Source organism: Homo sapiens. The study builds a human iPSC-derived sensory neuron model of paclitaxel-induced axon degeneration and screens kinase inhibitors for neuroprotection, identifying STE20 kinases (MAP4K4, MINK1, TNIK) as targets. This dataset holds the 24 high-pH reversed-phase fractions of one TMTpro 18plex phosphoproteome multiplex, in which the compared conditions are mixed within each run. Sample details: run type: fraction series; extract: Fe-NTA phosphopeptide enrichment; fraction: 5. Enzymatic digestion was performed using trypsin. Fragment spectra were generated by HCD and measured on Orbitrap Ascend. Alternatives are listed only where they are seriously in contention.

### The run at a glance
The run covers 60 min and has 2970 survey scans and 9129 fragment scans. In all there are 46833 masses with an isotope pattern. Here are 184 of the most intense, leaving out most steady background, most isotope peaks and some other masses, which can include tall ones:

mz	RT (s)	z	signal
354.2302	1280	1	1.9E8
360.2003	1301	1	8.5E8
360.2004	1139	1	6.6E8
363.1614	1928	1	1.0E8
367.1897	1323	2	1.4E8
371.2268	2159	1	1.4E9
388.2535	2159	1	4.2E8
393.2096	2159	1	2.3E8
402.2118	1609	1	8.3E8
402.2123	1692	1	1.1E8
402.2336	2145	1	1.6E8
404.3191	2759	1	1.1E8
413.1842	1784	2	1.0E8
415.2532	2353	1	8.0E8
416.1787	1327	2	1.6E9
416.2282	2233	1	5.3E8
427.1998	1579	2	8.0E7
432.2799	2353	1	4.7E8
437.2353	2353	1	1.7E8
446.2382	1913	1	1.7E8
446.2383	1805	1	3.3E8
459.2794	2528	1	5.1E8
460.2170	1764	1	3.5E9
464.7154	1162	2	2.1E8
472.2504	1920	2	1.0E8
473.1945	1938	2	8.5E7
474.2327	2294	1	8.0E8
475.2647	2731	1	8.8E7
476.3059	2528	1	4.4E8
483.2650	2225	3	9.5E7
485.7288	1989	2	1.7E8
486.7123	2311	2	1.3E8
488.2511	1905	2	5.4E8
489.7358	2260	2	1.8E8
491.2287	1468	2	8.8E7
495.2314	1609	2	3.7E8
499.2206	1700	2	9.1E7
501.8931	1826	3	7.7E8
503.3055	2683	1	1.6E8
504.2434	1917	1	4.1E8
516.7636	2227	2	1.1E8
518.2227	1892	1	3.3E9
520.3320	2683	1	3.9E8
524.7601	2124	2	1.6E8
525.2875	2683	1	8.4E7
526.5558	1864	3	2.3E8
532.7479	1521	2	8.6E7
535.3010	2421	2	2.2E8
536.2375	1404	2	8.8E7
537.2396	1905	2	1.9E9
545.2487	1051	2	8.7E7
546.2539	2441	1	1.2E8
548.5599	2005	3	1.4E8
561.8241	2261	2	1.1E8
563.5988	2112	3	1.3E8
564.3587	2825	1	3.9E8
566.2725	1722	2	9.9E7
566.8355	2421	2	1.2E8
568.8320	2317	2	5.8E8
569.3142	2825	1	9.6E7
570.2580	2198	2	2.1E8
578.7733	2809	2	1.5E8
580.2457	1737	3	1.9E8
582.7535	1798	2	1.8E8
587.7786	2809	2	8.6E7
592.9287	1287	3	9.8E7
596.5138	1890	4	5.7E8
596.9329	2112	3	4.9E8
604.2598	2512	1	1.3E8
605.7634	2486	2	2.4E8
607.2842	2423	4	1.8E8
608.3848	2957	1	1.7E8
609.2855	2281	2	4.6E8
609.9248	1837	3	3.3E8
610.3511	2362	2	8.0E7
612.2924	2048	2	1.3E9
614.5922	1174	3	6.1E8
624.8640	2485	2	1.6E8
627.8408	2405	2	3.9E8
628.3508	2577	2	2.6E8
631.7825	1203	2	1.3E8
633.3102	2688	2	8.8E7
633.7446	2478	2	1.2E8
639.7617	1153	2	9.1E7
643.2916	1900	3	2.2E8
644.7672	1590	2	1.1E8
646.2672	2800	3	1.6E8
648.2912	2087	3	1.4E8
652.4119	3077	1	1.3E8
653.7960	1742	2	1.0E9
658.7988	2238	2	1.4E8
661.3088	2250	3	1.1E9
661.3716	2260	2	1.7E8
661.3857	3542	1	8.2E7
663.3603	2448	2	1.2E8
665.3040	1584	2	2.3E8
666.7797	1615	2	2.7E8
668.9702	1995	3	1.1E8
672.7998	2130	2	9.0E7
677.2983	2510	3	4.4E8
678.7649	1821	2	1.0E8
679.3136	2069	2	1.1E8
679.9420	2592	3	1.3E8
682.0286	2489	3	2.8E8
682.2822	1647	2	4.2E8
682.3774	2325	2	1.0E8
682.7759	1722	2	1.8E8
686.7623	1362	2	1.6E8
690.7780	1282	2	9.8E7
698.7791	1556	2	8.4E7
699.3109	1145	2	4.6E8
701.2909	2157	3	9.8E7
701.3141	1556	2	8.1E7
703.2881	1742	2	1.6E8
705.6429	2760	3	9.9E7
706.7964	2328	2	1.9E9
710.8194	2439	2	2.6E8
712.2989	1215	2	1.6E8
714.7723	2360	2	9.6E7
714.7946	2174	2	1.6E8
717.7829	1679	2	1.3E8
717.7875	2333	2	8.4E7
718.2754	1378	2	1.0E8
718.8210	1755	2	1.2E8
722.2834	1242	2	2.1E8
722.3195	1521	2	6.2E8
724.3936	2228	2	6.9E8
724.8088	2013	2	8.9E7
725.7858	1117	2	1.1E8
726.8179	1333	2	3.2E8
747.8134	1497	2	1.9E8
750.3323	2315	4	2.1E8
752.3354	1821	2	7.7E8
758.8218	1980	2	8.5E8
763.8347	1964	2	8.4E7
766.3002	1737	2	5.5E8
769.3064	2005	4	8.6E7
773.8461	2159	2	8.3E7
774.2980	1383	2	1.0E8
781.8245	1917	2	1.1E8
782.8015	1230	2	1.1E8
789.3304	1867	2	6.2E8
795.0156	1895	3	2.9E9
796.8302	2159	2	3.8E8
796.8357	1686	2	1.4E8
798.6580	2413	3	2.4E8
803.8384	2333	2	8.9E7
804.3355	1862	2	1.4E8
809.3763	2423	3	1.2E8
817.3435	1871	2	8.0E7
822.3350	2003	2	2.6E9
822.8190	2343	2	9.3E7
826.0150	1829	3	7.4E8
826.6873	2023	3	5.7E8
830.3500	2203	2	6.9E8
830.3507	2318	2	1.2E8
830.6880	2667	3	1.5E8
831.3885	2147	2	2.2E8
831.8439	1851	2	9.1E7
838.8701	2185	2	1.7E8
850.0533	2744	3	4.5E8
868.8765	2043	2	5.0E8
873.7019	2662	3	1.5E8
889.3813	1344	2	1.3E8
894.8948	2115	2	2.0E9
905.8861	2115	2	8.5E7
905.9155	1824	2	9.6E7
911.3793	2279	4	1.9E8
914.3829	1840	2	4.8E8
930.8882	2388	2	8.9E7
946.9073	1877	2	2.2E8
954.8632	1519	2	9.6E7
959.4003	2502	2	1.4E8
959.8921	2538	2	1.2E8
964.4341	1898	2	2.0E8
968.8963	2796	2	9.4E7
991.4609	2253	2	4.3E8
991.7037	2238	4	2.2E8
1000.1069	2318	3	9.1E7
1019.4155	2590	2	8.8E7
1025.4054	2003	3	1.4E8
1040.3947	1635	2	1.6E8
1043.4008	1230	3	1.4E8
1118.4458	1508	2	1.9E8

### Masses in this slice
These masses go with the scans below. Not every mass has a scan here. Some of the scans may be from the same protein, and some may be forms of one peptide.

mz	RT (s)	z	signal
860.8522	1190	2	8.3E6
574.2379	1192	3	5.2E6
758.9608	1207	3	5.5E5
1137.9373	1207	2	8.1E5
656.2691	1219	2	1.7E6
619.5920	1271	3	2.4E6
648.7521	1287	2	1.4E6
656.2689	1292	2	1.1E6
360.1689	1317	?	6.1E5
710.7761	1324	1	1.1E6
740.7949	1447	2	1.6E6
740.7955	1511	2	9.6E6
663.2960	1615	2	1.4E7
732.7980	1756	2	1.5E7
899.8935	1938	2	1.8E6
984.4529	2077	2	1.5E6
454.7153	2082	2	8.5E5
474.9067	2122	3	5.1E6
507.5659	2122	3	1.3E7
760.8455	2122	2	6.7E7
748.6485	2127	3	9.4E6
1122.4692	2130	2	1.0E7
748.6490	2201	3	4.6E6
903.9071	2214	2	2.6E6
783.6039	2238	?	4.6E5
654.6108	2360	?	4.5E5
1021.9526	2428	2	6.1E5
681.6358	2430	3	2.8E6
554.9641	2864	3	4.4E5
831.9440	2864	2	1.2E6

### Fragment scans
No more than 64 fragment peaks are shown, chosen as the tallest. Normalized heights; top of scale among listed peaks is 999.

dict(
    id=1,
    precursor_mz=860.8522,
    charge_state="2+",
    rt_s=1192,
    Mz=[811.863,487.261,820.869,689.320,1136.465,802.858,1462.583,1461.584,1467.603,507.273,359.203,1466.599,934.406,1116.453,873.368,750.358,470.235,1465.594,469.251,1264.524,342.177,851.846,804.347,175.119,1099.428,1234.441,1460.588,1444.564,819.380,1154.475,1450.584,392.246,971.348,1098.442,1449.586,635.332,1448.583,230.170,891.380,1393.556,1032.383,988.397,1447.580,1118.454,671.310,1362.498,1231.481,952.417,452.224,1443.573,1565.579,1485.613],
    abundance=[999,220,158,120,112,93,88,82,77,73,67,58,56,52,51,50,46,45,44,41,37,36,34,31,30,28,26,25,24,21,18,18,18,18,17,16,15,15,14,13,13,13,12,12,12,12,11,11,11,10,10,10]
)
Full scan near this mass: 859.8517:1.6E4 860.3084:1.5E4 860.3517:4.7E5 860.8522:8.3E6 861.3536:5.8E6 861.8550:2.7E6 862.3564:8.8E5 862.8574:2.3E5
Peak labels: y1 = 175.119, y3-NH3 = 342.177, y3 = 359.203, b1 = 392.246, y4-H2O = 469.251, y4-NH3 = 470.235, y4 = 487.261, b2 = 507.273, b3 = 635.332, y6-H2O = 671.310, y6 = 689.320, b4 = 750.358, y7 = 804.347, prec-H3PO4^2 = 811.863, b5-H3PO4 = 819.380, prec-H2O^2 = 851.846, y8-H3PO4 = 873.368, b6-H3PO4 = 934.406, y8 = 971.348, y9-H3PO4 = 988.397, b6 = 1032.383, y10-H3PO4 = 1116.453, b8-H3PO4 = 1136.465, y11-H3PO4 = 1231.481, b8 = 1234.441, b9-H3PO4 = 1264.524, b9 = 1362.498
Peptide call: (tmtpro)-SDQDS(ph)DSDQPSR
Conf.: very strong, 99%
Source protein: RNA polymerase-associated protein CTR9 homolog (CTR9, Q6PD62)

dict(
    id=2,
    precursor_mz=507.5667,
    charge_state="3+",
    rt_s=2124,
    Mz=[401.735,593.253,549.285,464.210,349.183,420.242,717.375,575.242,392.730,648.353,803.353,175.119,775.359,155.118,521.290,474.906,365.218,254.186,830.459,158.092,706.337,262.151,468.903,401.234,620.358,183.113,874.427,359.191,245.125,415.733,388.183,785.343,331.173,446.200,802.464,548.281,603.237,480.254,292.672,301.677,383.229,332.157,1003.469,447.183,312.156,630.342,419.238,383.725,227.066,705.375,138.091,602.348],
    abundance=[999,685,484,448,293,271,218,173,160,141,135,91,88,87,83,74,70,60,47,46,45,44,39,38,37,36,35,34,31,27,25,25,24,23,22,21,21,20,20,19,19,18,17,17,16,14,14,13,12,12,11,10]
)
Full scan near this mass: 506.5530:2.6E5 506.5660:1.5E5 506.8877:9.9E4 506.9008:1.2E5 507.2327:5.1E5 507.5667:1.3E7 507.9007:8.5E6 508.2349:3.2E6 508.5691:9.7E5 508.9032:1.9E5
Peak labels: y1-NH3 = 158.092, y1 = 175.119, y2-NH3 = 245.125, y2 = 262.151, y3-H2O = 331.173, y3-NH3 = 332.157, y3 = 349.183, y7-H3PO4^2 = 388.183, b1 = 420.242, y4-H2O = 446.200, y4-NH3 = 447.183, y4 = 464.210, prec-H3PO4^3 = 474.906, a2 = 521.290, b2 = 549.285, y5-H2O = 575.242, y5 = 593.253, a3 = 620.358, b3-H2O = 630.342, b3 = 648.353, y6 = 706.337, b4-H3PO4 = 717.375, y7-H3PO4 = 775.359, b5-H3PO4 = 830.459, y8-H3PO4 = 874.427, y9-H3PO4 = 1003.469
Peptide call: (tmtpro)-DEVS(ph)LEDSSR
Conf.: very strong, 99%
Source protein: Stromal interaction molecule 2 (STIM2, Q9P246)

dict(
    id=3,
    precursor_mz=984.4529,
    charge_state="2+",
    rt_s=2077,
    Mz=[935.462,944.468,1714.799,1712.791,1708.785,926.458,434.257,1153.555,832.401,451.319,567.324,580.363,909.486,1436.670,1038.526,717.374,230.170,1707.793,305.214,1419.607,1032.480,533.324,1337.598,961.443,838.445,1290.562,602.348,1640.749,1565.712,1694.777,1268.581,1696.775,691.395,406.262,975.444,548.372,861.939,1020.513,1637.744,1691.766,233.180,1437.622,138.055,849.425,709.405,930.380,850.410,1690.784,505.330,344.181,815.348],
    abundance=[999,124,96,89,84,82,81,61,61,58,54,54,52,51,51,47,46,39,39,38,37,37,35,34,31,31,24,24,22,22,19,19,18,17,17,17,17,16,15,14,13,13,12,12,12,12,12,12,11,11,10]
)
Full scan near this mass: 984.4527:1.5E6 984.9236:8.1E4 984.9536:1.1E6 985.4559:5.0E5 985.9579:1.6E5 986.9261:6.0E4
Peak labels: tag ion = 305.214, a1 = 406.262, b1 = 434.257, a2 = 505.330, b2 = 533.324, y2 = 580.363, b3-H3PO4 = 602.348, y3-H2O = 691.395, y3 = 709.405, b4-H3PO4 = 717.374, b4 = 815.348, b5-H3PO4 = 832.401, y4 = 838.445, b10-H3PO4^2 = 861.939, y5 = 909.486, b5 = 930.380, prec-H3PO4^2 = 935.462, b6-H3PO4 = 961.443, prec-H2O^2 = 975.444, y6-H2O = 1020.513, b7-H3PO4 = 1032.480, y6 = 1038.526, y7 = 1153.555, y8 = 1268.581, b9-H3PO4 = 1290.562, y9-H3PO4 = 1337.598, y10-H3PO4 = 1436.670
Peptide call: (tmtpro)-EVS(ph)DDEAEEK(tmtpro)E
Conf.: very strong, 99%
Source protein: Heat shock protein HSP 90-alpha (HSP90AA1, P07900)

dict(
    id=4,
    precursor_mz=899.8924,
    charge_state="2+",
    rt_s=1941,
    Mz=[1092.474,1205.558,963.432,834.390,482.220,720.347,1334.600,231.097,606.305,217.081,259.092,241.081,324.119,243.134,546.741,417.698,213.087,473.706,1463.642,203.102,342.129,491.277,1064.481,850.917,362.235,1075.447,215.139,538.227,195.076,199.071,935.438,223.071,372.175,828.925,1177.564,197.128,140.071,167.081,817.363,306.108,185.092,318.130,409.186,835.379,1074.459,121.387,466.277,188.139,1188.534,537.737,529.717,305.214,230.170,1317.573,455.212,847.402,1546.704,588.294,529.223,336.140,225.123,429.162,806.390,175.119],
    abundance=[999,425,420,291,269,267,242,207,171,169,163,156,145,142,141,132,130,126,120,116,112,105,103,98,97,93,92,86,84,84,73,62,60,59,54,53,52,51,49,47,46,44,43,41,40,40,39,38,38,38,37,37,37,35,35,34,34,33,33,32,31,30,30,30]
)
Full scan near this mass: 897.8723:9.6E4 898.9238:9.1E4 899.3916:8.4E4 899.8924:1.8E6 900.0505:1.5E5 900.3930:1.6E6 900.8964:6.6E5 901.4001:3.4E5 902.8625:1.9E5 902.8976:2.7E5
Peak labels: int(ET-CO) = 203.102, int(ET-H2O) = 213.087, int(EL-CO) = 215.139, y2-H2O = 217.081, int(EL-H2O) = 225.123, int(ET) = 231.097, int(EE-H2O) = 241.081, int(EL) = 243.134, int(EE) = 259.092, tag ion = 305.214, y3-H2O = 318.130, y3 = 336.140, b1 = 362.235, int(EEL) = 372.175, b2 = 491.277, b3-H2O = 588.294, b3 = 606.305, b4 = 720.347, a5 = 806.390, b5-NH3 = 817.363, b5 = 834.390, a6 = 935.438, b6 = 963.432, a7 = 1064.481, b7-H2O = 1074.459, b7-NH3 = 1075.447, b7 = 1092.474, a8 = 1177.564, b8-NH3 = 1188.534, b8 = 1205.558, b9-NH3 = 1317.573, b9 = 1334.600, b10 = 1463.642
Peptide call: (tmtpro)-GEDNNEELEETES
Conf.: very strong, 99%
Source protein: Roundabout homolog 1 (ROBO1, Q9Y6N7)

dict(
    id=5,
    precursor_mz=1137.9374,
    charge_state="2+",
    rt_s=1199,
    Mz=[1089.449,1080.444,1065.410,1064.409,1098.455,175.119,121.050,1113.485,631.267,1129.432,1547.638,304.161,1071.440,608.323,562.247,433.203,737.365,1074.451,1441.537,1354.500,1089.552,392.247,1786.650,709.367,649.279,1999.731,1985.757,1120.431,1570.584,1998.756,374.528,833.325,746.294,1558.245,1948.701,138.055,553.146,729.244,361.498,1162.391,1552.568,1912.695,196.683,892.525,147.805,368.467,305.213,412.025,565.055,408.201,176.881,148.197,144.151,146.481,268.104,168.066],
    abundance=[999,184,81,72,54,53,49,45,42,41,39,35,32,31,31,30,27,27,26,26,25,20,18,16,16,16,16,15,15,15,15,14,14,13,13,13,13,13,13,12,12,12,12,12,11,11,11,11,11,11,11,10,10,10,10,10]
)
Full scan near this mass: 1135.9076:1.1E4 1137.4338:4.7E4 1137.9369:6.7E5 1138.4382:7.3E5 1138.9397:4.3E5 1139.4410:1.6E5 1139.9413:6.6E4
Peak labels: y1 = 175.119, y2 = 304.161, tag ion = 305.213, b1 = 392.247, y3 = 433.203, y4 = 562.247, b3 = 608.323, y5-H3PO4 = 631.267, a4 = 709.367, y5 = 729.244, b4 = 737.365, y6-H3PO4 = 746.294, y7-H3PO4 = 833.325, y10-H3PO4 = 1064.409, y10-H3PO4 M+1 = 1065.410, b8 = 1113.485, prec-NH3^2 = 1129.432, y10 = 1162.391
Peptide call: (tmtpro)-SSEESSSDSGSSDS(ph)EEER
Conf.: strong, 95%
Source protein: Bromodomain-containing protein 3 (BRD3, Q15059)

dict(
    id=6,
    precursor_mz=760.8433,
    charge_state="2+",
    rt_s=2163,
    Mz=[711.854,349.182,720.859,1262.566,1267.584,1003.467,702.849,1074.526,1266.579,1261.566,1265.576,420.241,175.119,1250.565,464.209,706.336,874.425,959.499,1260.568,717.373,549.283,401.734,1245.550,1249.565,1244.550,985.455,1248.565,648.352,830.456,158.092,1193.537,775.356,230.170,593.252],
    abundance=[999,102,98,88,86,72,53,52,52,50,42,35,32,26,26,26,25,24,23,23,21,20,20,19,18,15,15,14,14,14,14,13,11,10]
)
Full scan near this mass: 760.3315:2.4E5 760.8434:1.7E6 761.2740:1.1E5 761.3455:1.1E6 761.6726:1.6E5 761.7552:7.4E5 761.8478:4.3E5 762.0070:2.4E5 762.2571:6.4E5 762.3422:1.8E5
The same neutral mass as scan 2, at another charge. The peaks in common include scan 2's b1, b2, b3, y1, y3, y4, y5 and y6.
Peak labels: y1-NH3 = 158.092, y1 = 175.119, y3 = 349.182, b1 = 420.241, y4 = 464.209, b2 = 549.283, y5 = 593.252, b3 = 648.352, y6 = 706.336, prec-H3PO4^2 = 711.854, b4-H3PO4 = 717.373, y7-H3PO4 = 775.356, b5-H3PO4 = 830.456, y8-H3PO4 = 874.425, b6-H3PO4 = 959.499, y9-H3PO4 = 1003.467, b7-H3PO4 = 1074.526
Peptide call: (tmtpro)-DEVS(ph)LEDSSR
Conf.: very strong, 99%
Source protein: Stromal interaction molecule 2 (STIM2, Q9P246)

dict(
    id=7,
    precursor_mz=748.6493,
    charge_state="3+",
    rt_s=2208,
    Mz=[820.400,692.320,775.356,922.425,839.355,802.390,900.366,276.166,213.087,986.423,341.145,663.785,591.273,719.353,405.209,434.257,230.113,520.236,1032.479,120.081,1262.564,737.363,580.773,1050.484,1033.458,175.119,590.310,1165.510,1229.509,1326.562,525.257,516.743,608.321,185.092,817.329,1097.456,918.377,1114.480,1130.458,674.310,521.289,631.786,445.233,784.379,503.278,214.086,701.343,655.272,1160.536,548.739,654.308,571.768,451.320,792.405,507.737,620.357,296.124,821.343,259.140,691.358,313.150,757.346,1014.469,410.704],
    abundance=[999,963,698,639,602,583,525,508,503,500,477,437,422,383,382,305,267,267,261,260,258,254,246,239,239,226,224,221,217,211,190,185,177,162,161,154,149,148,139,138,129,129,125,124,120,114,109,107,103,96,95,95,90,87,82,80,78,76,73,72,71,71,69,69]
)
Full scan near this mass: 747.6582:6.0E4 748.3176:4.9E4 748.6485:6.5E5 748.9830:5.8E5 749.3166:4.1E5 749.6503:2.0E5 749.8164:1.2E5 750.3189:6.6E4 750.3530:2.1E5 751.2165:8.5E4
Peak labels: F immonium = 120.081, y1 = 175.119, int(PD-CO) = 185.092, int(PD) = 213.087, y2-NH3 = 259.140, y2 = 276.166, int(PDQ) = 341.145, y3 = 405.209, b1 = 434.257, b2-H2O = 503.278, y4 = 520.236, b2 = 521.289, y9-H2O^2 = 548.739, b3-H2O = 590.310, y5 = 591.273, b3 = 608.321, y11-CH4SO^2 = 631.786, y11-NH3^2 = 655.272, y11^2 = 663.785, y6-H2O = 674.310, y6 = 692.320, b4-H2O = 719.353, b4 = 737.363, y7-CH4SO = 775.356, b5-H3PO4 = 820.400, y7-H2O = 821.343, y7 = 839.355, b5-H2O = 900.366, b5 = 918.377, y8-CH4SO = 922.425, y8 = 986.423, b7-H3PO4 = 1032.479, y9-CH4SO = 1050.484, y9-NH3 = 1097.456, y9 = 1114.480, b7 = 1130.458, b8-H3PO4 = 1160.536, y10-CH4SO = 1165.510, y10 = 1229.509, y11-CH4SO = 1262.564, y11 = 1326.562
Peptide call: (tmtpro)-ESSET(ph)PDQFM(ox)TADETR
Conf.: weak, 50%
Runners-up: (tmtpro)-ESS(ph)ETPDQFM(ox)TADETR [weak, 45%]
Source protein: CD44 antigen (CD44, P16070)

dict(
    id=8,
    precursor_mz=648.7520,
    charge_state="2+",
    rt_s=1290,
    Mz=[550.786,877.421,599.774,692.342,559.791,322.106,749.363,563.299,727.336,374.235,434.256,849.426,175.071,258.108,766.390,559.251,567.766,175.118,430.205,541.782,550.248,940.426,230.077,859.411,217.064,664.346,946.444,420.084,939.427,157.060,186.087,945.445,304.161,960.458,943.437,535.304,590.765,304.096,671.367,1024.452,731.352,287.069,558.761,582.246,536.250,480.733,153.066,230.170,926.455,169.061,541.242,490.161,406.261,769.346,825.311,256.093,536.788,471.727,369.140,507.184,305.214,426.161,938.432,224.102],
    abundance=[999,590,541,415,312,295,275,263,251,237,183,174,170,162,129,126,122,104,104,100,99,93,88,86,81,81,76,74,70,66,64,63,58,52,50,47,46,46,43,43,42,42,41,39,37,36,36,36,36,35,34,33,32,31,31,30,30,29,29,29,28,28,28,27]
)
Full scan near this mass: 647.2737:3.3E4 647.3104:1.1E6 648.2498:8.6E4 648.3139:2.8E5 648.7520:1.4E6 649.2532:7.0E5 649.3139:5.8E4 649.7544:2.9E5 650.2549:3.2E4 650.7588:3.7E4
Peak labels: y2-H3PO4 = 175.071, int(GQ) = 186.087, tag ion = 305.214, y3-H3PO4 = 322.106, a1 = 406.261, y3 = 420.084, b1 = 434.256, y5-H3PO4 = 507.184, a2 = 535.304, b2 = 563.299, a3 = 664.346, b3 = 692.342, b4-H2O = 731.352, b4 = 749.363, a5 = 849.426, b5-H2O = 859.411, b5 = 877.421, b6-CH4SO = 960.458, b6 = 1024.452
Peptide call: (tmtpro)-EEEGQM(ox)SS(ph)
Conf.: weak, 55%
Runners-up: (tmtpro)-EEEGQM(ox)S(ph)S [weak, 45%]
Source protein: Serine/arginine-rich splicing factor 8 (SRSF8, Q9BRL6)

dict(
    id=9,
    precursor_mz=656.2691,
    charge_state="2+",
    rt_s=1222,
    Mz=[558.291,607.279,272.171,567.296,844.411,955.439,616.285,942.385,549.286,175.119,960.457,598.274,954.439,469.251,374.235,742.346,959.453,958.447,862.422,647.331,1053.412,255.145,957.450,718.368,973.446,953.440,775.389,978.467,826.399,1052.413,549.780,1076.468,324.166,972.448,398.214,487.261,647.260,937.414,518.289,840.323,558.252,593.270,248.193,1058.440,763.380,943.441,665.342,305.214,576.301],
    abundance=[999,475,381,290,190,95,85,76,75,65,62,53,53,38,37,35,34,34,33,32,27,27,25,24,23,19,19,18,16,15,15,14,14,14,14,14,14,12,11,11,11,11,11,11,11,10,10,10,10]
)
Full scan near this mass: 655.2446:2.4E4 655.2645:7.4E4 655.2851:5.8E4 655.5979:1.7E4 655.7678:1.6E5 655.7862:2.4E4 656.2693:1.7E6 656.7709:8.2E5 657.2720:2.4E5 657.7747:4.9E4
Peak labels: y1 = 175.119, y2-NH3 = 255.145, y2 = 272.171, tag ion = 305.214, y4-H3PO4 = 398.214, y5-H3PO4 = 469.251, b3-H3PO4 = 518.289, prec-H3PO4^2 = 607.279, prec-H2O^2 = 647.260, b4-H3PO4 = 647.331, b5-H3PO4 = 718.368, y8-H3PO4 = 742.346, b6-H3PO4 = 775.389, y8 = 840.323, b7-H3PO4 = 942.385
Peptide call: (tmtpro)-S(ph)GSEAGS(ph)PR
Conf.: very strong, 99%
Source protein: RNA polymerase-associated protein CTR9 homolog (CTR9, Q6PD62)

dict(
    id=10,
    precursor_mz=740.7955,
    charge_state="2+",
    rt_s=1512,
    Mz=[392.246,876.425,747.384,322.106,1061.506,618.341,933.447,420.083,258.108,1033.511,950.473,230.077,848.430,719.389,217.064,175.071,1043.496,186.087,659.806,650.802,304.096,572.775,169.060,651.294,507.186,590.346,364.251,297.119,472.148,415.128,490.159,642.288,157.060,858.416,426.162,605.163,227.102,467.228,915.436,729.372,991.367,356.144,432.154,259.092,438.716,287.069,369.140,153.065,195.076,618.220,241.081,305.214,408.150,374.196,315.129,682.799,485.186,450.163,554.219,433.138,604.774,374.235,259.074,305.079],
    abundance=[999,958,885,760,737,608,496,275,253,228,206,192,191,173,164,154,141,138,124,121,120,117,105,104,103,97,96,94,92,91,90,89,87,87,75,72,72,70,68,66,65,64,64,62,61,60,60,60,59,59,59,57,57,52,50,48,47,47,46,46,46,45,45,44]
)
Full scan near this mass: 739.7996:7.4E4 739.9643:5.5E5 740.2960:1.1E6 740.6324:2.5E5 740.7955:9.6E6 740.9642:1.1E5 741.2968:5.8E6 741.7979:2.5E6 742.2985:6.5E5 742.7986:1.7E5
Peak labels: y2-H3PO4 = 175.071, int(GQ) = 186.087, int(PE) = 227.102, int(EE-H2O) = 241.081, int(EE) = 259.092, int(EGQ-H2O) = 297.119, tag ion = 305.214, int(EGQ) = 315.129, y3-H3PO4 = 322.106, int(PEE) = 356.144, a1 = 364.251, b1 = 392.246, y3 = 420.083, y4-H3PO4 = 450.163, int(PEEE) = 485.186, y5-H3PO4 = 507.186, a3 = 590.346, y5 = 605.163, b3 = 618.341, a4 = 719.389, b4-H2O = 729.372, b4 = 747.384, a5 = 848.430, b5-H2O = 858.416, b5 = 876.425, b6-H2O = 915.436, b6 = 933.447, y9-H3PO4 = 991.367, a7 = 1033.511, b7-H2O = 1043.496, b7 = 1061.506
Peptide call: (tmtpro)-SPEEEGQM(ox)S(ph)S
Conf.: strong, 85%
Runners-up: (tmtpro)-SPEEEGQM(ox)SS(ph) [very weak, 15%]
Source protein: Serine/arginine-rich splicing factor 8 (SRSF8, Q9BRL6)

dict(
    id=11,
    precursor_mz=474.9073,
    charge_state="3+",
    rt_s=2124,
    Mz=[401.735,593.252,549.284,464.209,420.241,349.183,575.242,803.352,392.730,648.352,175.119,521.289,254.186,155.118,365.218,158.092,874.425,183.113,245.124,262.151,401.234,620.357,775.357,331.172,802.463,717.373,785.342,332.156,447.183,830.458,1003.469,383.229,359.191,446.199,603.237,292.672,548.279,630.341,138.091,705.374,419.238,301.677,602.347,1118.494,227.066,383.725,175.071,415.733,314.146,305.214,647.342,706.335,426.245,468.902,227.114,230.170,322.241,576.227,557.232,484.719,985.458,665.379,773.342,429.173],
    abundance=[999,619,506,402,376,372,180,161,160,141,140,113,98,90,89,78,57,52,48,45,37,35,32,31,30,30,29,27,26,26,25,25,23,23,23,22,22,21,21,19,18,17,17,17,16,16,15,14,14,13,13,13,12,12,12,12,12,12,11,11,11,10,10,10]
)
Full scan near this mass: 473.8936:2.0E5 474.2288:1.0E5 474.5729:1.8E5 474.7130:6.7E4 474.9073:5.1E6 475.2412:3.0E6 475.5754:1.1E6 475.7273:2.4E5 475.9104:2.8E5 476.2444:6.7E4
Against scan 6, the neutral mass is about 97.97 Da lighter. The peaks in common include scan 6's b1, b2, b3, y1, y3, y4, y5 and y6.
Peak labels: int(S(-h2o)L-CO) = 155.118, y1-NH3 = 158.092, int(SS) = 175.071, y1 = 175.119, int(S(-h2o)L) = 183.113, y2-NH3 = 245.124, y2 = 262.151, tag ion = 305.214, y3-H2O = 331.172, y3-NH3 = 332.156, y3 = 349.183, b1 = 420.241, y4-H2O = 446.199, y4-NH3 = 447.183, y4 = 464.209, prec-H2O^3 = 468.902, a2 = 521.289, b2 = 549.284, y5-H2O = 575.242, y5-NH3 = 576.227, y5 = 593.252, a3 = 620.357, b3-H2O = 630.341, b3 = 648.352, y6 = 706.335, b4 = 717.373, y7 = 775.357, a5 = 802.463, b5 = 830.458, y8 = 874.425, y9-H2O = 985.458, y9 = 1003.469
Peptide call: (tmtpro)-DEVS(-h2o)LEDSSR
Conf.: strong, 90%
Source protein: Stromal interaction molecule 2 (STIM2, Q9P246)

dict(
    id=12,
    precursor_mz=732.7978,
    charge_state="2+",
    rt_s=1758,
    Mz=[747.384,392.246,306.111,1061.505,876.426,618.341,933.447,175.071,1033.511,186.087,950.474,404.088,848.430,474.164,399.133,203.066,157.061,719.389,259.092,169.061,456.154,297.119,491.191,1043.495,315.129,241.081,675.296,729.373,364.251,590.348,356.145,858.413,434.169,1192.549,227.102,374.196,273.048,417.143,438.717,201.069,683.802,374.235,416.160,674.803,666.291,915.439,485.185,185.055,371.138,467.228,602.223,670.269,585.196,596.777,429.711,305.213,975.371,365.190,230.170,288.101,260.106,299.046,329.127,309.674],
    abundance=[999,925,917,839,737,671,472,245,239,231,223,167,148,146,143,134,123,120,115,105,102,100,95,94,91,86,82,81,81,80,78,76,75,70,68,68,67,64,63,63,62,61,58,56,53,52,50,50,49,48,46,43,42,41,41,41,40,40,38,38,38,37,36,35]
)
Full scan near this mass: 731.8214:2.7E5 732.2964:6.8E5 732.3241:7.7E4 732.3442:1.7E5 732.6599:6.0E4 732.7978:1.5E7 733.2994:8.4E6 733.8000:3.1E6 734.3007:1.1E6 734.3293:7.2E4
Against scan 10, this peptide measures about 16.00 Da lighter. The peaks in common include scan 10's b1, b3, b4, b5, b6 and b7. Shifted by that mass: scan 10's y3 to 404.088.
Peak labels: y2-H3PO4 = 175.071, int(GQ) = 186.087, int(PE) = 227.102, int(EE-H2O) = 241.081, int(EE) = 259.092, int(QM) = 260.106, y2 = 273.048, int(EGQ-H2O) = 297.119, int(MS(ph)) = 299.046, tag ion = 305.213, y3-H3PO4 = 306.111, int(EGQ) = 315.129, int(PEE) = 356.145, a1 = 364.251, b1 = 392.246, y3 = 404.088, y4-H3PO4 = 434.169, int(PEEE) = 485.185, y5-H3PO4 = 491.191, a3 = 590.348, b3 = 618.341, int(PEEEGQ) = 670.269, prec-H3PO4^2 = 683.802, a4 = 719.389, b4-H2O = 729.373, b4 = 747.384, a5 = 848.430, b5-H2O = 858.413, b5 = 876.426, b6-H2O = 915.439, b6 = 933.447, y9-H3PO4 = 975.371, a7 = 1033.511, b7-H2O = 1043.495, b7 = 1061.505, b8 = 1192.549
Peptide call: (tmtpro)-SPEEEGQMS(ph)S
Conf.: moderate, 70%
Runners-up: (tmtpro)-SPEEEGQMSS(ph) [very weak, 25%]
Source protein: Serine/arginine-rich splicing factor 8 (SRSF8, Q9BRL6)

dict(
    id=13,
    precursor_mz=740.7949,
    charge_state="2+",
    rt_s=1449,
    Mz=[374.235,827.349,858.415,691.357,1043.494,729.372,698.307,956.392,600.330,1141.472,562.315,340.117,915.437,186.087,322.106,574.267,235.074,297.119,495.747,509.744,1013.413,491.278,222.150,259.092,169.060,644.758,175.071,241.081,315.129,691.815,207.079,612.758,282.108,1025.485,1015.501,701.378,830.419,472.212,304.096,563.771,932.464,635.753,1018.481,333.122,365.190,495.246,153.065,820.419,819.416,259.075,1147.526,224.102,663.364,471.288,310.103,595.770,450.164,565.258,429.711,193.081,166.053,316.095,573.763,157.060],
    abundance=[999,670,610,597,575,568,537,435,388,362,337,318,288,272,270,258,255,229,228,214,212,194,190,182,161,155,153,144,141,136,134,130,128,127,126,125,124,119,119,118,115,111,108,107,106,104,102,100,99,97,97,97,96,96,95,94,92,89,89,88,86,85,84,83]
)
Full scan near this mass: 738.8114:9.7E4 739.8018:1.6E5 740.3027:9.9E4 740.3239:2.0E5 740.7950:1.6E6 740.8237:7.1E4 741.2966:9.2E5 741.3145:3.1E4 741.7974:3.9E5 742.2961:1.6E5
Peak labels: y2-H2O = 175.071, int(GQ) = 186.087, y2 = 193.081, int(M(ox)S-CO) = 207.079, int(M(ox)S) = 235.074, int(EE-H2O) = 241.081, int(EE) = 259.092, int(EGQ-H2O) = 297.119, int(EGQ) = 315.129, y3-H2O = 322.106, int(GQM(ox)) = 333.122, y3 = 340.117, y4-H2O = 450.164, b2-H3PO4 = 471.288, b1 = 472.212, b3-H3PO4 = 600.330, b3 = 698.307, b4-H3PO4 = 729.372, b4 = 827.349, b5-H3PO4 = 858.415, b6-H3PO4 = 915.437, b5 = 956.392, b6 = 1013.413, b7-H3PO4 = 1043.494, b7 = 1141.472
Peptide call: (tmtpro)-S(ph)PEEEGQM(ox)SS
Conf.: very strong, 99%
Source protein: Serine/arginine-rich splicing factor 8 (SRSF8, Q9BRL6)

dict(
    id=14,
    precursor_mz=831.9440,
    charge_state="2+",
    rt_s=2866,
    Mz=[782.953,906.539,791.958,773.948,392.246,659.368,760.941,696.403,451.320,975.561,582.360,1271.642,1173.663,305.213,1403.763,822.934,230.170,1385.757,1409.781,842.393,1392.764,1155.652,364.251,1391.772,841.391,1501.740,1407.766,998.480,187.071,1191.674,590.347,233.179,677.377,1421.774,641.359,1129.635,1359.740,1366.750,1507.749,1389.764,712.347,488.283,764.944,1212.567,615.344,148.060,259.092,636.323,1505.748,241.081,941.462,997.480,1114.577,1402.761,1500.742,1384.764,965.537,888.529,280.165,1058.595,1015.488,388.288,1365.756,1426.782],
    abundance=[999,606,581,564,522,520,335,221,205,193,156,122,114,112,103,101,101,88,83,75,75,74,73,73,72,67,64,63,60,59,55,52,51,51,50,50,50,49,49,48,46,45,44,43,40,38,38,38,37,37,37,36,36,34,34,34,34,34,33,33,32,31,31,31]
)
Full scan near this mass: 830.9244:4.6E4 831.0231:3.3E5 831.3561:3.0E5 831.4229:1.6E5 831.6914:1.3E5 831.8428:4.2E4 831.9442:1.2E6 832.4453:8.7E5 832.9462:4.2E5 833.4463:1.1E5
Peak labels: tag ion = 305.213, a1 = 364.251, b1 = 392.246, y1 = 451.320, y6-H3PO4^2 = 488.283, y2 = 582.360, b3 = 590.347, y8^2 = 636.323, b4-H3PO4 = 659.368, y3 = 696.403, prec-H3PO4^2 = 782.953, prec-H2O^2 = 822.934, y5 = 906.539, y6-H3PO4 = 975.561, y8-H3PO4 = 1173.663, b8 = 1212.567, y8 = 1271.642
Peptide call: (tmtpro)-SPTS(ph)PLNMK(tmtpro)
Conf.: very strong, 99%
Source protein: SWI/SNF-related matrix-associated actin-dependent regulator of chromatin subfamily A member 1 (SMARCA1, P28370)

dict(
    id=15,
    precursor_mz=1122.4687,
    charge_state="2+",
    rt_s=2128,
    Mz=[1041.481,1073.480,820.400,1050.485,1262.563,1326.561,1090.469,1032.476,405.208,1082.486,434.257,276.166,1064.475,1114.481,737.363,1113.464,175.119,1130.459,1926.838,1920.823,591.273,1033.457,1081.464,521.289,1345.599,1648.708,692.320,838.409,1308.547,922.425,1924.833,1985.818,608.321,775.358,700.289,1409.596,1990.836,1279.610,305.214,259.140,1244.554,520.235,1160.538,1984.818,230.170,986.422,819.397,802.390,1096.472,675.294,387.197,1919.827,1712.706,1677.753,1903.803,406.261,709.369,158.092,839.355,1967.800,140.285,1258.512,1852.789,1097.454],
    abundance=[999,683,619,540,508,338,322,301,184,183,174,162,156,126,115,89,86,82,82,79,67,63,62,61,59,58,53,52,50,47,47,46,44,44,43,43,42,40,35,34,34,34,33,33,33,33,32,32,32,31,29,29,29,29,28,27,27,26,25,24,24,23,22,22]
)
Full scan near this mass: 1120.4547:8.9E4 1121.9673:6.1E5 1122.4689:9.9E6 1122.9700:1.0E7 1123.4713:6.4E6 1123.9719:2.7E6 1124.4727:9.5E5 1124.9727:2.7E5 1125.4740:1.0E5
Peak labels: y1-NH3 = 158.092, y1 = 175.119, y2-NH3 = 259.140, y2 = 276.166, tag ion = 305.214, y3-H2O = 387.197, y3 = 405.208, a1 = 406.261, b1 = 434.257, y4 = 520.235, b2 = 521.289, y5 = 591.273, b3 = 608.321, y6-NH3 = 675.294, y6 = 692.320, a4 = 709.369, b4 = 737.363, y7-CH4SO = 775.358, b5-H3PO4 = 820.400, y7 = 839.355, y8-CH4SO = 922.425, y8 = 986.422, b7-H3PO4 = 1032.476, y9-CH4SO = 1050.485, prec-H3PO4^2 = 1073.480, prec-CH4SO^2 = 1090.469, y9-H2O = 1096.472, y9-NH3 = 1097.454, prec-H2O^2 = 1113.464, y9 = 1114.481, b7 = 1130.459, b8-H3PO4 = 1160.538, b8 = 1258.512, y11-CH4SO = 1262.563, y11-H2O = 1308.547, y11 = 1326.561, y12-H3PO4 = 1409.596, y15-H3PO4 = 1712.706
Peptide call: (tmtpro)-ESSET(ph)PDQFM(ox)TADETR
Conf.: very strong, 99%
Source protein: CD44 antigen (CD44, P16070)

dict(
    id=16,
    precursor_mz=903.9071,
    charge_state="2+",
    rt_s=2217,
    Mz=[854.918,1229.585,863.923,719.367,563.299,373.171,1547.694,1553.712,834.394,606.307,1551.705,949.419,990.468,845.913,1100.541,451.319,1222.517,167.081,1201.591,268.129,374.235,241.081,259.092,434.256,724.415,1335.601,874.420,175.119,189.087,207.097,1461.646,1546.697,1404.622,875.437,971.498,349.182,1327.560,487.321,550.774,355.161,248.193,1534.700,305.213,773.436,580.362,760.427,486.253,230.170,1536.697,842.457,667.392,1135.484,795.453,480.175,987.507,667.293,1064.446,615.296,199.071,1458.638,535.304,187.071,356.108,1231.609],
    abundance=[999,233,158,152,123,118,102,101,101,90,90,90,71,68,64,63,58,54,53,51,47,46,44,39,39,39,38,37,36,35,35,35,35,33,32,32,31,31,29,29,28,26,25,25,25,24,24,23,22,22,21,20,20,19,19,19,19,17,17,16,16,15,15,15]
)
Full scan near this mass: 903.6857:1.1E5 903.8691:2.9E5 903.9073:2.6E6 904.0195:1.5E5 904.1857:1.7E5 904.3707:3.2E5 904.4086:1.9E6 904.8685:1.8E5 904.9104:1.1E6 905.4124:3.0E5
Peak labels: y1 = 175.119, int(AD) = 187.071, tag ion = 305.213, y3 = 349.182, b2-H3PO4 = 487.321, y6 = 719.367, y7 = 834.394, prec-H3PO4^2 = 854.918, b6-H3PO4 = 875.437, y8 = 949.419, b7-H3PO4 = 990.468, y9 = 1064.446, y10 = 1135.484, y11 = 1222.517, b9-H3PO4 = 1231.609, y12 = 1335.601, b10 = 1458.638
Peptide call: (tmtpro)-S(ph)ISADDDLQESSR
Conf.: very strong, 99%
Source protein: Negative elongation factor E (NELFE, P18615)

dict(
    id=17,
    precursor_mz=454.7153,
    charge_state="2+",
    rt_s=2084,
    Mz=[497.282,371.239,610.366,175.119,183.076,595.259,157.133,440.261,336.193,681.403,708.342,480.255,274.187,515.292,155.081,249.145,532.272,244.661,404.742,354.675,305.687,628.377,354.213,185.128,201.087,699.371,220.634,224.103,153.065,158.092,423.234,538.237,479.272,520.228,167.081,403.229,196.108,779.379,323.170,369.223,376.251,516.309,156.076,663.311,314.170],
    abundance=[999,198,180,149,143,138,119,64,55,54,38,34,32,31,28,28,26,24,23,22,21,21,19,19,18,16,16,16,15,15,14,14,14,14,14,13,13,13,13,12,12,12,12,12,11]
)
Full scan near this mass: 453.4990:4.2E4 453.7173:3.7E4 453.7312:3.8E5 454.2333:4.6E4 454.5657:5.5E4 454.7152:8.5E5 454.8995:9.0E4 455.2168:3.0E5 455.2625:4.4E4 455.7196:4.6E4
Peak labels: int(AL-CO) = 157.133, y1-NH3 = 158.092, y1 = 175.119, b2-H2O = 183.076, int(AL) = 185.128, b2 = 201.087, y4-H3PO4^2 = 220.634, y5-H3PO4^2 = 249.145, y2 = 274.187, y6-H3PO4^2 = 305.687, b3 = 314.170, y3-NH3 = 354.213, y6^2 = 354.675, y3 = 371.239, y4-H3PO4 = 440.261, y5-H3PO4 = 497.282, y4-H2O = 520.228, y4 = 538.237, y5 = 595.259, y6-H3PO4 = 610.366, y7-H3PO4 = 681.403, y6 = 708.342, y7 = 779.379
Peptide call: (ac)-SALGS(ph)PVR
Conf.: very strong, 99%
Source protein: Ras-related protein Rab-40B (RAB40B, Q12829)

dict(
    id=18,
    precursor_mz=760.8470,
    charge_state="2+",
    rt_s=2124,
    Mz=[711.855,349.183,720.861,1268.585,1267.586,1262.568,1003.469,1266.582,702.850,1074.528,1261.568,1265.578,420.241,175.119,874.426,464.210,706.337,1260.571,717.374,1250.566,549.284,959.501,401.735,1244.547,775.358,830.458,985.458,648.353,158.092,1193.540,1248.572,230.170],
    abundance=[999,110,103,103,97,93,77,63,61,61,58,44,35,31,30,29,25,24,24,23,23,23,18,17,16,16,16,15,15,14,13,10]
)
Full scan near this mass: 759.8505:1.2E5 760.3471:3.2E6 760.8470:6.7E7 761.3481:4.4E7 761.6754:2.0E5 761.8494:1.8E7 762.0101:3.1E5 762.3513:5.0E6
Same neutral mass as scan 2, at another charge and at about the same time. The peaks in common include scan 2's b1, b2, b3, y1, y3, y4 and y6.
Peak labels: y1-NH3 = 158.092, y1 = 175.119, y3 = 349.183, b1 = 420.241, y4 = 464.210, b2 = 549.284, b3 = 648.353, y6 = 706.337, prec-H3PO4^2 = 711.855, b4-H3PO4 = 717.374, y7-H3PO4 = 775.358, b5-H3PO4 = 830.458, y8-H3PO4 = 874.426, b6-H3PO4 = 959.501, y9-H3PO4 = 1003.469, b7-H3PO4 = 1074.528
Peptide call: (tmtpro)-DEVS(ph)LEDSSR
Conf.: very strong, 99%
Source protein: Stromal interaction molecule 2 (STIM2, Q9P246)

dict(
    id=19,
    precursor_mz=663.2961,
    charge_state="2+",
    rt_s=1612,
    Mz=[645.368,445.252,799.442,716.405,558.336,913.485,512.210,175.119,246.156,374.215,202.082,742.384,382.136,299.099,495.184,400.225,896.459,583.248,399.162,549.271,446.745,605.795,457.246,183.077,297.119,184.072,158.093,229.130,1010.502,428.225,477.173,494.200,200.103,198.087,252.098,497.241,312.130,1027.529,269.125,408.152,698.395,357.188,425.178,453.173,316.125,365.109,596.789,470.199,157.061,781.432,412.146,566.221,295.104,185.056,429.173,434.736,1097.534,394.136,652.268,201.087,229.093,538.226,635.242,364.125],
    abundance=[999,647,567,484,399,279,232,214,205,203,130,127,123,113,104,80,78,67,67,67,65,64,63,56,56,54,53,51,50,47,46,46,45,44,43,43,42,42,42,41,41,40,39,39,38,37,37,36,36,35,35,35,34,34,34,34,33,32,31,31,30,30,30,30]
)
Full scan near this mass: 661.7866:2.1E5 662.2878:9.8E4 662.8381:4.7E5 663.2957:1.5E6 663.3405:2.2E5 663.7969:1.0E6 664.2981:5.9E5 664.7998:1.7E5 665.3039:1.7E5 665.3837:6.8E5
Peak labels: y1-NH3 = 158.093, y1 = 175.119, b2-H2O = 183.077, int(SN-H2O) = 184.072, int(AQ) = 200.103, b2 = 201.087, int(SN) = 202.082, int(NN) = 229.093, y2-NH3 = 229.130, y2 = 246.156, b3-H2O = 297.119, int(SNN) = 316.125, y3-NH3 = 357.188, y3 = 374.215, y8-H3PO4^2 = 400.225, b4-NH3 = 412.146, y4-NH3 = 428.225, b4 = 429.173, y4 = 445.252, int(T(ph)ASI) = 453.173, y9-H3PO4^2 = 457.246, b5-H3PO4 = 512.210, y5 = 558.336, b6-H3PO4 = 583.248, y6 = 645.368, y7-H2O = 698.395, y7 = 716.405, y8-H3PO4 = 799.442, y9-H3PO4 = 913.485, y10-H3PO4 = 1027.529
Peptide call: (ac)-ASNNT(ph)ASIAQAR
Conf.: very strong, 99%
Source protein: Guanine nucleotide-binding protein G(I)/G(S)/G(O) subunit gamma-2 (GNG2, P59768)

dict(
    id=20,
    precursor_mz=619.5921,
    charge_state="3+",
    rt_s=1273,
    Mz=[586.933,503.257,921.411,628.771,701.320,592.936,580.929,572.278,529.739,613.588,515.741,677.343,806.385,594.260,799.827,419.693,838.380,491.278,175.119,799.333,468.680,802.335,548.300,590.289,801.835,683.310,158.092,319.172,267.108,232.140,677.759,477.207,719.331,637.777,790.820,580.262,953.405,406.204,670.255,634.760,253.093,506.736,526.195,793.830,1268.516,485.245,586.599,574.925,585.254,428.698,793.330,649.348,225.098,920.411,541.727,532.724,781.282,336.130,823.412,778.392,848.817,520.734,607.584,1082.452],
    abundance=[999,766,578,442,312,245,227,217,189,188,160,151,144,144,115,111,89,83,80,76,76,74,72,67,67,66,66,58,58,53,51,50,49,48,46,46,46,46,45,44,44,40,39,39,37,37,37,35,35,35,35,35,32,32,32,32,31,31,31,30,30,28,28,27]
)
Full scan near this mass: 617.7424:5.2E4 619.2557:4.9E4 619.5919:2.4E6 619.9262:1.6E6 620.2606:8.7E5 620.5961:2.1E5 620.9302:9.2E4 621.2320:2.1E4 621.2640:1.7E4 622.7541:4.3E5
Peak labels: y1-NH3 = 158.092, y1 = 175.119, int(DH-CO) = 225.098, y2 = 232.140, int(DH) = 253.093, int(HE) = 267.108, y3 = 319.172, y4 = 406.204, y8-H3PO4^2 = 419.693, y8^2 = 468.680, y9-H3PO4^2 = 477.207, y5-H2O = 485.245, b2 = 491.278, y5 = 503.257, b7-H2O^2 = 520.734, y9^2 = 526.195, b7^2 = 529.739, y10-H3PO4^2 = 541.727, b3 = 548.300, y6-H3PO4 = 572.278, b8-H2O^2 = 585.254, prec-H3PO4^3 = 586.933, b8^2 = 594.260, prec-H2O^3 = 613.588, b9-H3PO4^2 = 628.771, y12-H3PO4^2 = 634.760, a4 = 649.348, y6 = 670.255, b4 = 677.343, b9^2 = 677.759, y7-H3PO4 = 701.320, a5 = 778.392, y7-H2O = 781.282, b5 = 806.385, y8-H3PO4 = 838.380, b6 = 921.411, y9-H3PO4 = 953.405, y10-H3PO4 = 1082.452, y12-H3PO4 = 1268.516
Peptide call: (tmtpro)-GEGEEDHES(ph)PSSGR
Conf.: very strong, 99%
Source protein: E3 ubiquitin-protein ligase RNF146 (RNF146, Q9NTX7)

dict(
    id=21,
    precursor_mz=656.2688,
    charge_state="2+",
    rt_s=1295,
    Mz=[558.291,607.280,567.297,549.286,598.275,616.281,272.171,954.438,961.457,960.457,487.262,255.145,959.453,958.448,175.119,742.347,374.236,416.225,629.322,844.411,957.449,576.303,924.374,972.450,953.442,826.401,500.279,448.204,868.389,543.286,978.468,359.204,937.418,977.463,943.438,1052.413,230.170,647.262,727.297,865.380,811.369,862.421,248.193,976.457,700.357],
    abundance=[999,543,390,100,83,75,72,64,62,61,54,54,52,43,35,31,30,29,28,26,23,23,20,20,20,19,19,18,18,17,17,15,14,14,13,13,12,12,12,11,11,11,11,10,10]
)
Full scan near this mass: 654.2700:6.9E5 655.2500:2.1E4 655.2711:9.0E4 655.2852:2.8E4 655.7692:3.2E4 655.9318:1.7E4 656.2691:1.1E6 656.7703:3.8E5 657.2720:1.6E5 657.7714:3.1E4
Peak labels: y1 = 175.119, y2-NH3 = 255.145, y2 = 272.171, y3 = 359.204, y4 = 416.225, y5 = 487.262, prec-H3PO4^2 = 607.280, prec-H2O^2 = 647.262, b4-H3PO4 = 727.297, y8-H3PO4 = 742.347
Peptide call: (tmtpro)-S(ph)GS(ph)EAGSPR
Conf.: very strong, 99%
Source protein: RNA polymerase-associated protein CTR9 homolog (CTR9, Q6PD62)

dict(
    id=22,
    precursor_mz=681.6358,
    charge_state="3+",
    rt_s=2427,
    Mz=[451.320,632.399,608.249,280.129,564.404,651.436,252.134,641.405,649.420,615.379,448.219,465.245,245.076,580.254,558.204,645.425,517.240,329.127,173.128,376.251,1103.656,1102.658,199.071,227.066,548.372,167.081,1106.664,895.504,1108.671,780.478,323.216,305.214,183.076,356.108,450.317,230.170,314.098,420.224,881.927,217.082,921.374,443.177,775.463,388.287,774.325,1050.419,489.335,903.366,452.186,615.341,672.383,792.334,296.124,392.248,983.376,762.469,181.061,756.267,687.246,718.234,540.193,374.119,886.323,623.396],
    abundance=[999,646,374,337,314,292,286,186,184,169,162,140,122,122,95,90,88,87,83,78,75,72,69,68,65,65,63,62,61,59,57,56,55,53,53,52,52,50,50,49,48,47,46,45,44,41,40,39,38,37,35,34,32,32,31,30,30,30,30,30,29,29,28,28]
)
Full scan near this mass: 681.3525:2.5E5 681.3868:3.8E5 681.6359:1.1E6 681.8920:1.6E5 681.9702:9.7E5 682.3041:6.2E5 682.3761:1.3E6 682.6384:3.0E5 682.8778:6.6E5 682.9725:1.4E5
Peak labels: b2-H3PO4 = 183.076, int(SE-H2O) = 199.071, int(SE) = 217.082, int(ED-H2O) = 227.066, int(ED) = 245.076, b3-H3PO4 = 280.129, tag ion = 305.214, int(PAC(cam)) = 329.127, int(EED-H2O) = 356.108, int(EED) = 374.119, int(PSEE) = 443.177, b5-H3PO4 = 448.219, y1 = 451.320, int(PSEED) = 558.204, y2 = 564.404, b6-H3PO4 = 608.249, y3 = 651.436, int(PSEEDE) = 687.246, y4-H2O = 762.469, y4 = 780.478, b8-H3PO4 = 792.334, y13^2 = 881.927, y5 = 895.504, b9-H3PO4 = 921.374, b10-H3PO4 = 1050.419
Peptide call: (ac)-AS(ph)PPAC(cam)PSEEDESLK(tmtpro)
Conf.: very strong, 99%
Source protein: cAMP-dependent protein kinase type I-beta regulatory subunit (PRKAR1B, P31321)

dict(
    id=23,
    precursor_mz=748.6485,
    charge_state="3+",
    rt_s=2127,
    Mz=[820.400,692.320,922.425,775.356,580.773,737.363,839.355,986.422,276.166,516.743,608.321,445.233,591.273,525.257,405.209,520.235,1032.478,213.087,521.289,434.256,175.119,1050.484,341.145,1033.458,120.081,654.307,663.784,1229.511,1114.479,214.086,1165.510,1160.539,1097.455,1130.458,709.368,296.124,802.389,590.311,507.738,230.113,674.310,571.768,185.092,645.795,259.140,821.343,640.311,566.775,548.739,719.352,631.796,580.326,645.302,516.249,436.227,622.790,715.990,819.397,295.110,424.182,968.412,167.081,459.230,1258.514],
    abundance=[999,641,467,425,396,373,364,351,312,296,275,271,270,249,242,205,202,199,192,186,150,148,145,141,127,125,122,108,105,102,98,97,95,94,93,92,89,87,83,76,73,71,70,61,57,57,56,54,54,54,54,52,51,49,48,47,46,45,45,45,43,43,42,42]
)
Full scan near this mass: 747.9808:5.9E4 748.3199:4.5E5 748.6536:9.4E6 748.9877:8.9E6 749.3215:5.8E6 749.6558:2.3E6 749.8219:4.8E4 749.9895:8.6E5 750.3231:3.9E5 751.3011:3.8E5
Same neutral mass as scan 15, in a different charge state and at about the same time. Recurring here: that scan's y2, y3, y4, y5, y6, y7, y8 and y9.
Peak labels: F immonium = 120.081, y1 = 175.119, int(PD-CO) = 185.092, int(PD) = 213.087, y2-NH3 = 259.140, y2 = 276.166, int(FM(ox)) = 295.110, int(PDQ) = 341.145, y3 = 405.209, b1 = 434.256, y4 = 520.235, b2 = 521.289, y9-H2O^2 = 548.739, a3 = 580.326, b3-H2O = 590.311, y5 = 591.273, b3 = 608.321, y11^2 = 663.784, y6-H2O = 674.310, y6 = 692.320, a4 = 709.368, prec-H3PO4^3 = 715.990, b4-H2O = 719.352, b4 = 737.363, y7-CH4SO = 775.356, b5-H3PO4 = 820.400, y7-H2O = 821.343, y7 = 839.355, y8-CH4SO = 922.425, y8-H2O = 968.412, y8 = 986.422, b7-H3PO4 = 1032.478, y9-CH4SO = 1050.484, y9-NH3 = 1097.455, y9 = 1114.479, b7 = 1130.458, b8-H3PO4 = 1160.539, y10-CH4SO = 1165.510, y10 = 1229.511, b8 = 1258.514
Peptide call: (tmtpro)-ESSET(ph)PDQFM(ox)TADETR
Conf.: very strong, 99%
Source protein: CD44 antigen (CD44, P16070)

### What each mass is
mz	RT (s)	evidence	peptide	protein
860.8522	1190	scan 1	(tmtpro)-SDQDS(ph)DSDQPSR	CTR9
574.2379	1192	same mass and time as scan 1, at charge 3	(tmtpro)-SDQDS(ph)DSDQPSR	CTR9
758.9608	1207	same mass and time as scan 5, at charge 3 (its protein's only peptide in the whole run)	(tmtpro)-SSEESSSDSGSSDS(ph)EEER	BRD3 (rests on one peptide)
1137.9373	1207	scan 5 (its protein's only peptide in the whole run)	(tmtpro)-SSEESSSDSGSSDS(ph)EEER	BRD3 (rests on one peptide)
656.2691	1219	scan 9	(tmtpro)-S(ph)GSEAGS(ph)PR	CTR9
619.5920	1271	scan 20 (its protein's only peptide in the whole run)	(tmtpro)-GEGEEDHES(ph)PSSGR	RNF146 (rests on one peptide)
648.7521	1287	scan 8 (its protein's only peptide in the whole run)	(tmtpro)-EEEGQM(ox)SS(ph) (site uncertain)	SRSF8 (rests on one peptide)
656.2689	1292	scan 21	(tmtpro)-S(ph)GS(ph)EAGSPR	CTR9
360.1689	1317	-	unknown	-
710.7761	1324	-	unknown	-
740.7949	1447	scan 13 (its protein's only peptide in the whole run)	(tmtpro)-S(ph)PEEEGQM(ox)SS	SRSF8 (rests on one peptide)
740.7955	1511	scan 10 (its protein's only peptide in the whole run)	(tmtpro)-SPEEEGQM(ox)S(ph)S (site uncertain)	SRSF8 (rests on one peptide)
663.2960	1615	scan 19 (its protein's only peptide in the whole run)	(ac)-ASNNT(ph)ASIAQAR	GNG2 (rests on one peptide)
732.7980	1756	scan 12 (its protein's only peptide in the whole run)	(tmtpro)-SPEEEGQMS(ph)S (site uncertain)	SRSF8 (rests on one peptide)
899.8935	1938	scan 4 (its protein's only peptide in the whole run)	(tmtpro)-GEDNNEELEETES	ROBO1 (rests on one peptide)
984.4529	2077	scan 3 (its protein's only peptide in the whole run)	(tmtpro)-EVS(ph)DDEAEEK(tmtpro)E	HSP90AA1 (rests on one peptide)
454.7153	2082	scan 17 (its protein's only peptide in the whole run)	(ac)-SALGS(ph)PVR	RAB40B (rests on one peptide)
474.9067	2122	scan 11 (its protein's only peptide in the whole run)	(tmtpro)-DEVS(-h2o)LEDSSR	STIM2 (rests on one peptide)
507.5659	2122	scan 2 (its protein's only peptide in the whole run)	(tmtpro)-DEVS(ph)LEDSSR	STIM2 (rests on one peptide)
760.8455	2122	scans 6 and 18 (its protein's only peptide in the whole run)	(tmtpro)-DEVS(ph)LEDSSR	STIM2 (rests on one peptide)
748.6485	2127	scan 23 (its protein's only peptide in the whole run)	(tmtpro)-ESSET(ph)PDQFM(ox)TADETR	CD44 (rests on one peptide)
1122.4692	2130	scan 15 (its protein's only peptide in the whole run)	(tmtpro)-ESSET(ph)PDQFM(ox)TADETR	CD44 (rests on one peptide)
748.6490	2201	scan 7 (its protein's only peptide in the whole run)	(tmtpro)-ESSET(ph)PDQFM(ox)TADETR (site uncertain)	CD44 (rests on one peptide)
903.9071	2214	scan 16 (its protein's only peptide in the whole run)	(tmtpro)-S(ph)ISADDDLQESSR	NELFE (rests on one peptide)
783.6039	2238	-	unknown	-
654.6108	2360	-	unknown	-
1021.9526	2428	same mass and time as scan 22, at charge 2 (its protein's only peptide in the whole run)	(ac)-AS(ph)PPAC(cam)PSEEDESLK(tmtpro)	PRKAR1B (rests on one peptide)
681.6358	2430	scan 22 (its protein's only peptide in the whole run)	(ac)-AS(ph)PPAC(cam)PSEEDESLK(tmtpro)	PRKAR1B (rests on one peptide)
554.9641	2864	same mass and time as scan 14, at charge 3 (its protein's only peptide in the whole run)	(tmtpro)-SPTS(ph)PLNMK(tmtpro)	SMARCA1 (rests on one peptide)
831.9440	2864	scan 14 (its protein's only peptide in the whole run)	(tmtpro)-SPTS(ph)PLNMK(tmtpro)	SMARCA1 (rests on one peptide)

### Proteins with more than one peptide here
- Scans 1, 9 and 21: 2 peptides of RNA polymerase-associated protein CTR9 homolog (CTR9, Q6PD62). These scans cover residues 1066-1074 and 1081-1092 of its 1173 residues.
- Scans 8, 10, 12 and 13: 2 peptides of Serine/arginine-rich splicing factor 8 (SRSF8, Q9BRL6). These scans cover residues 273-282 of its 282 residues.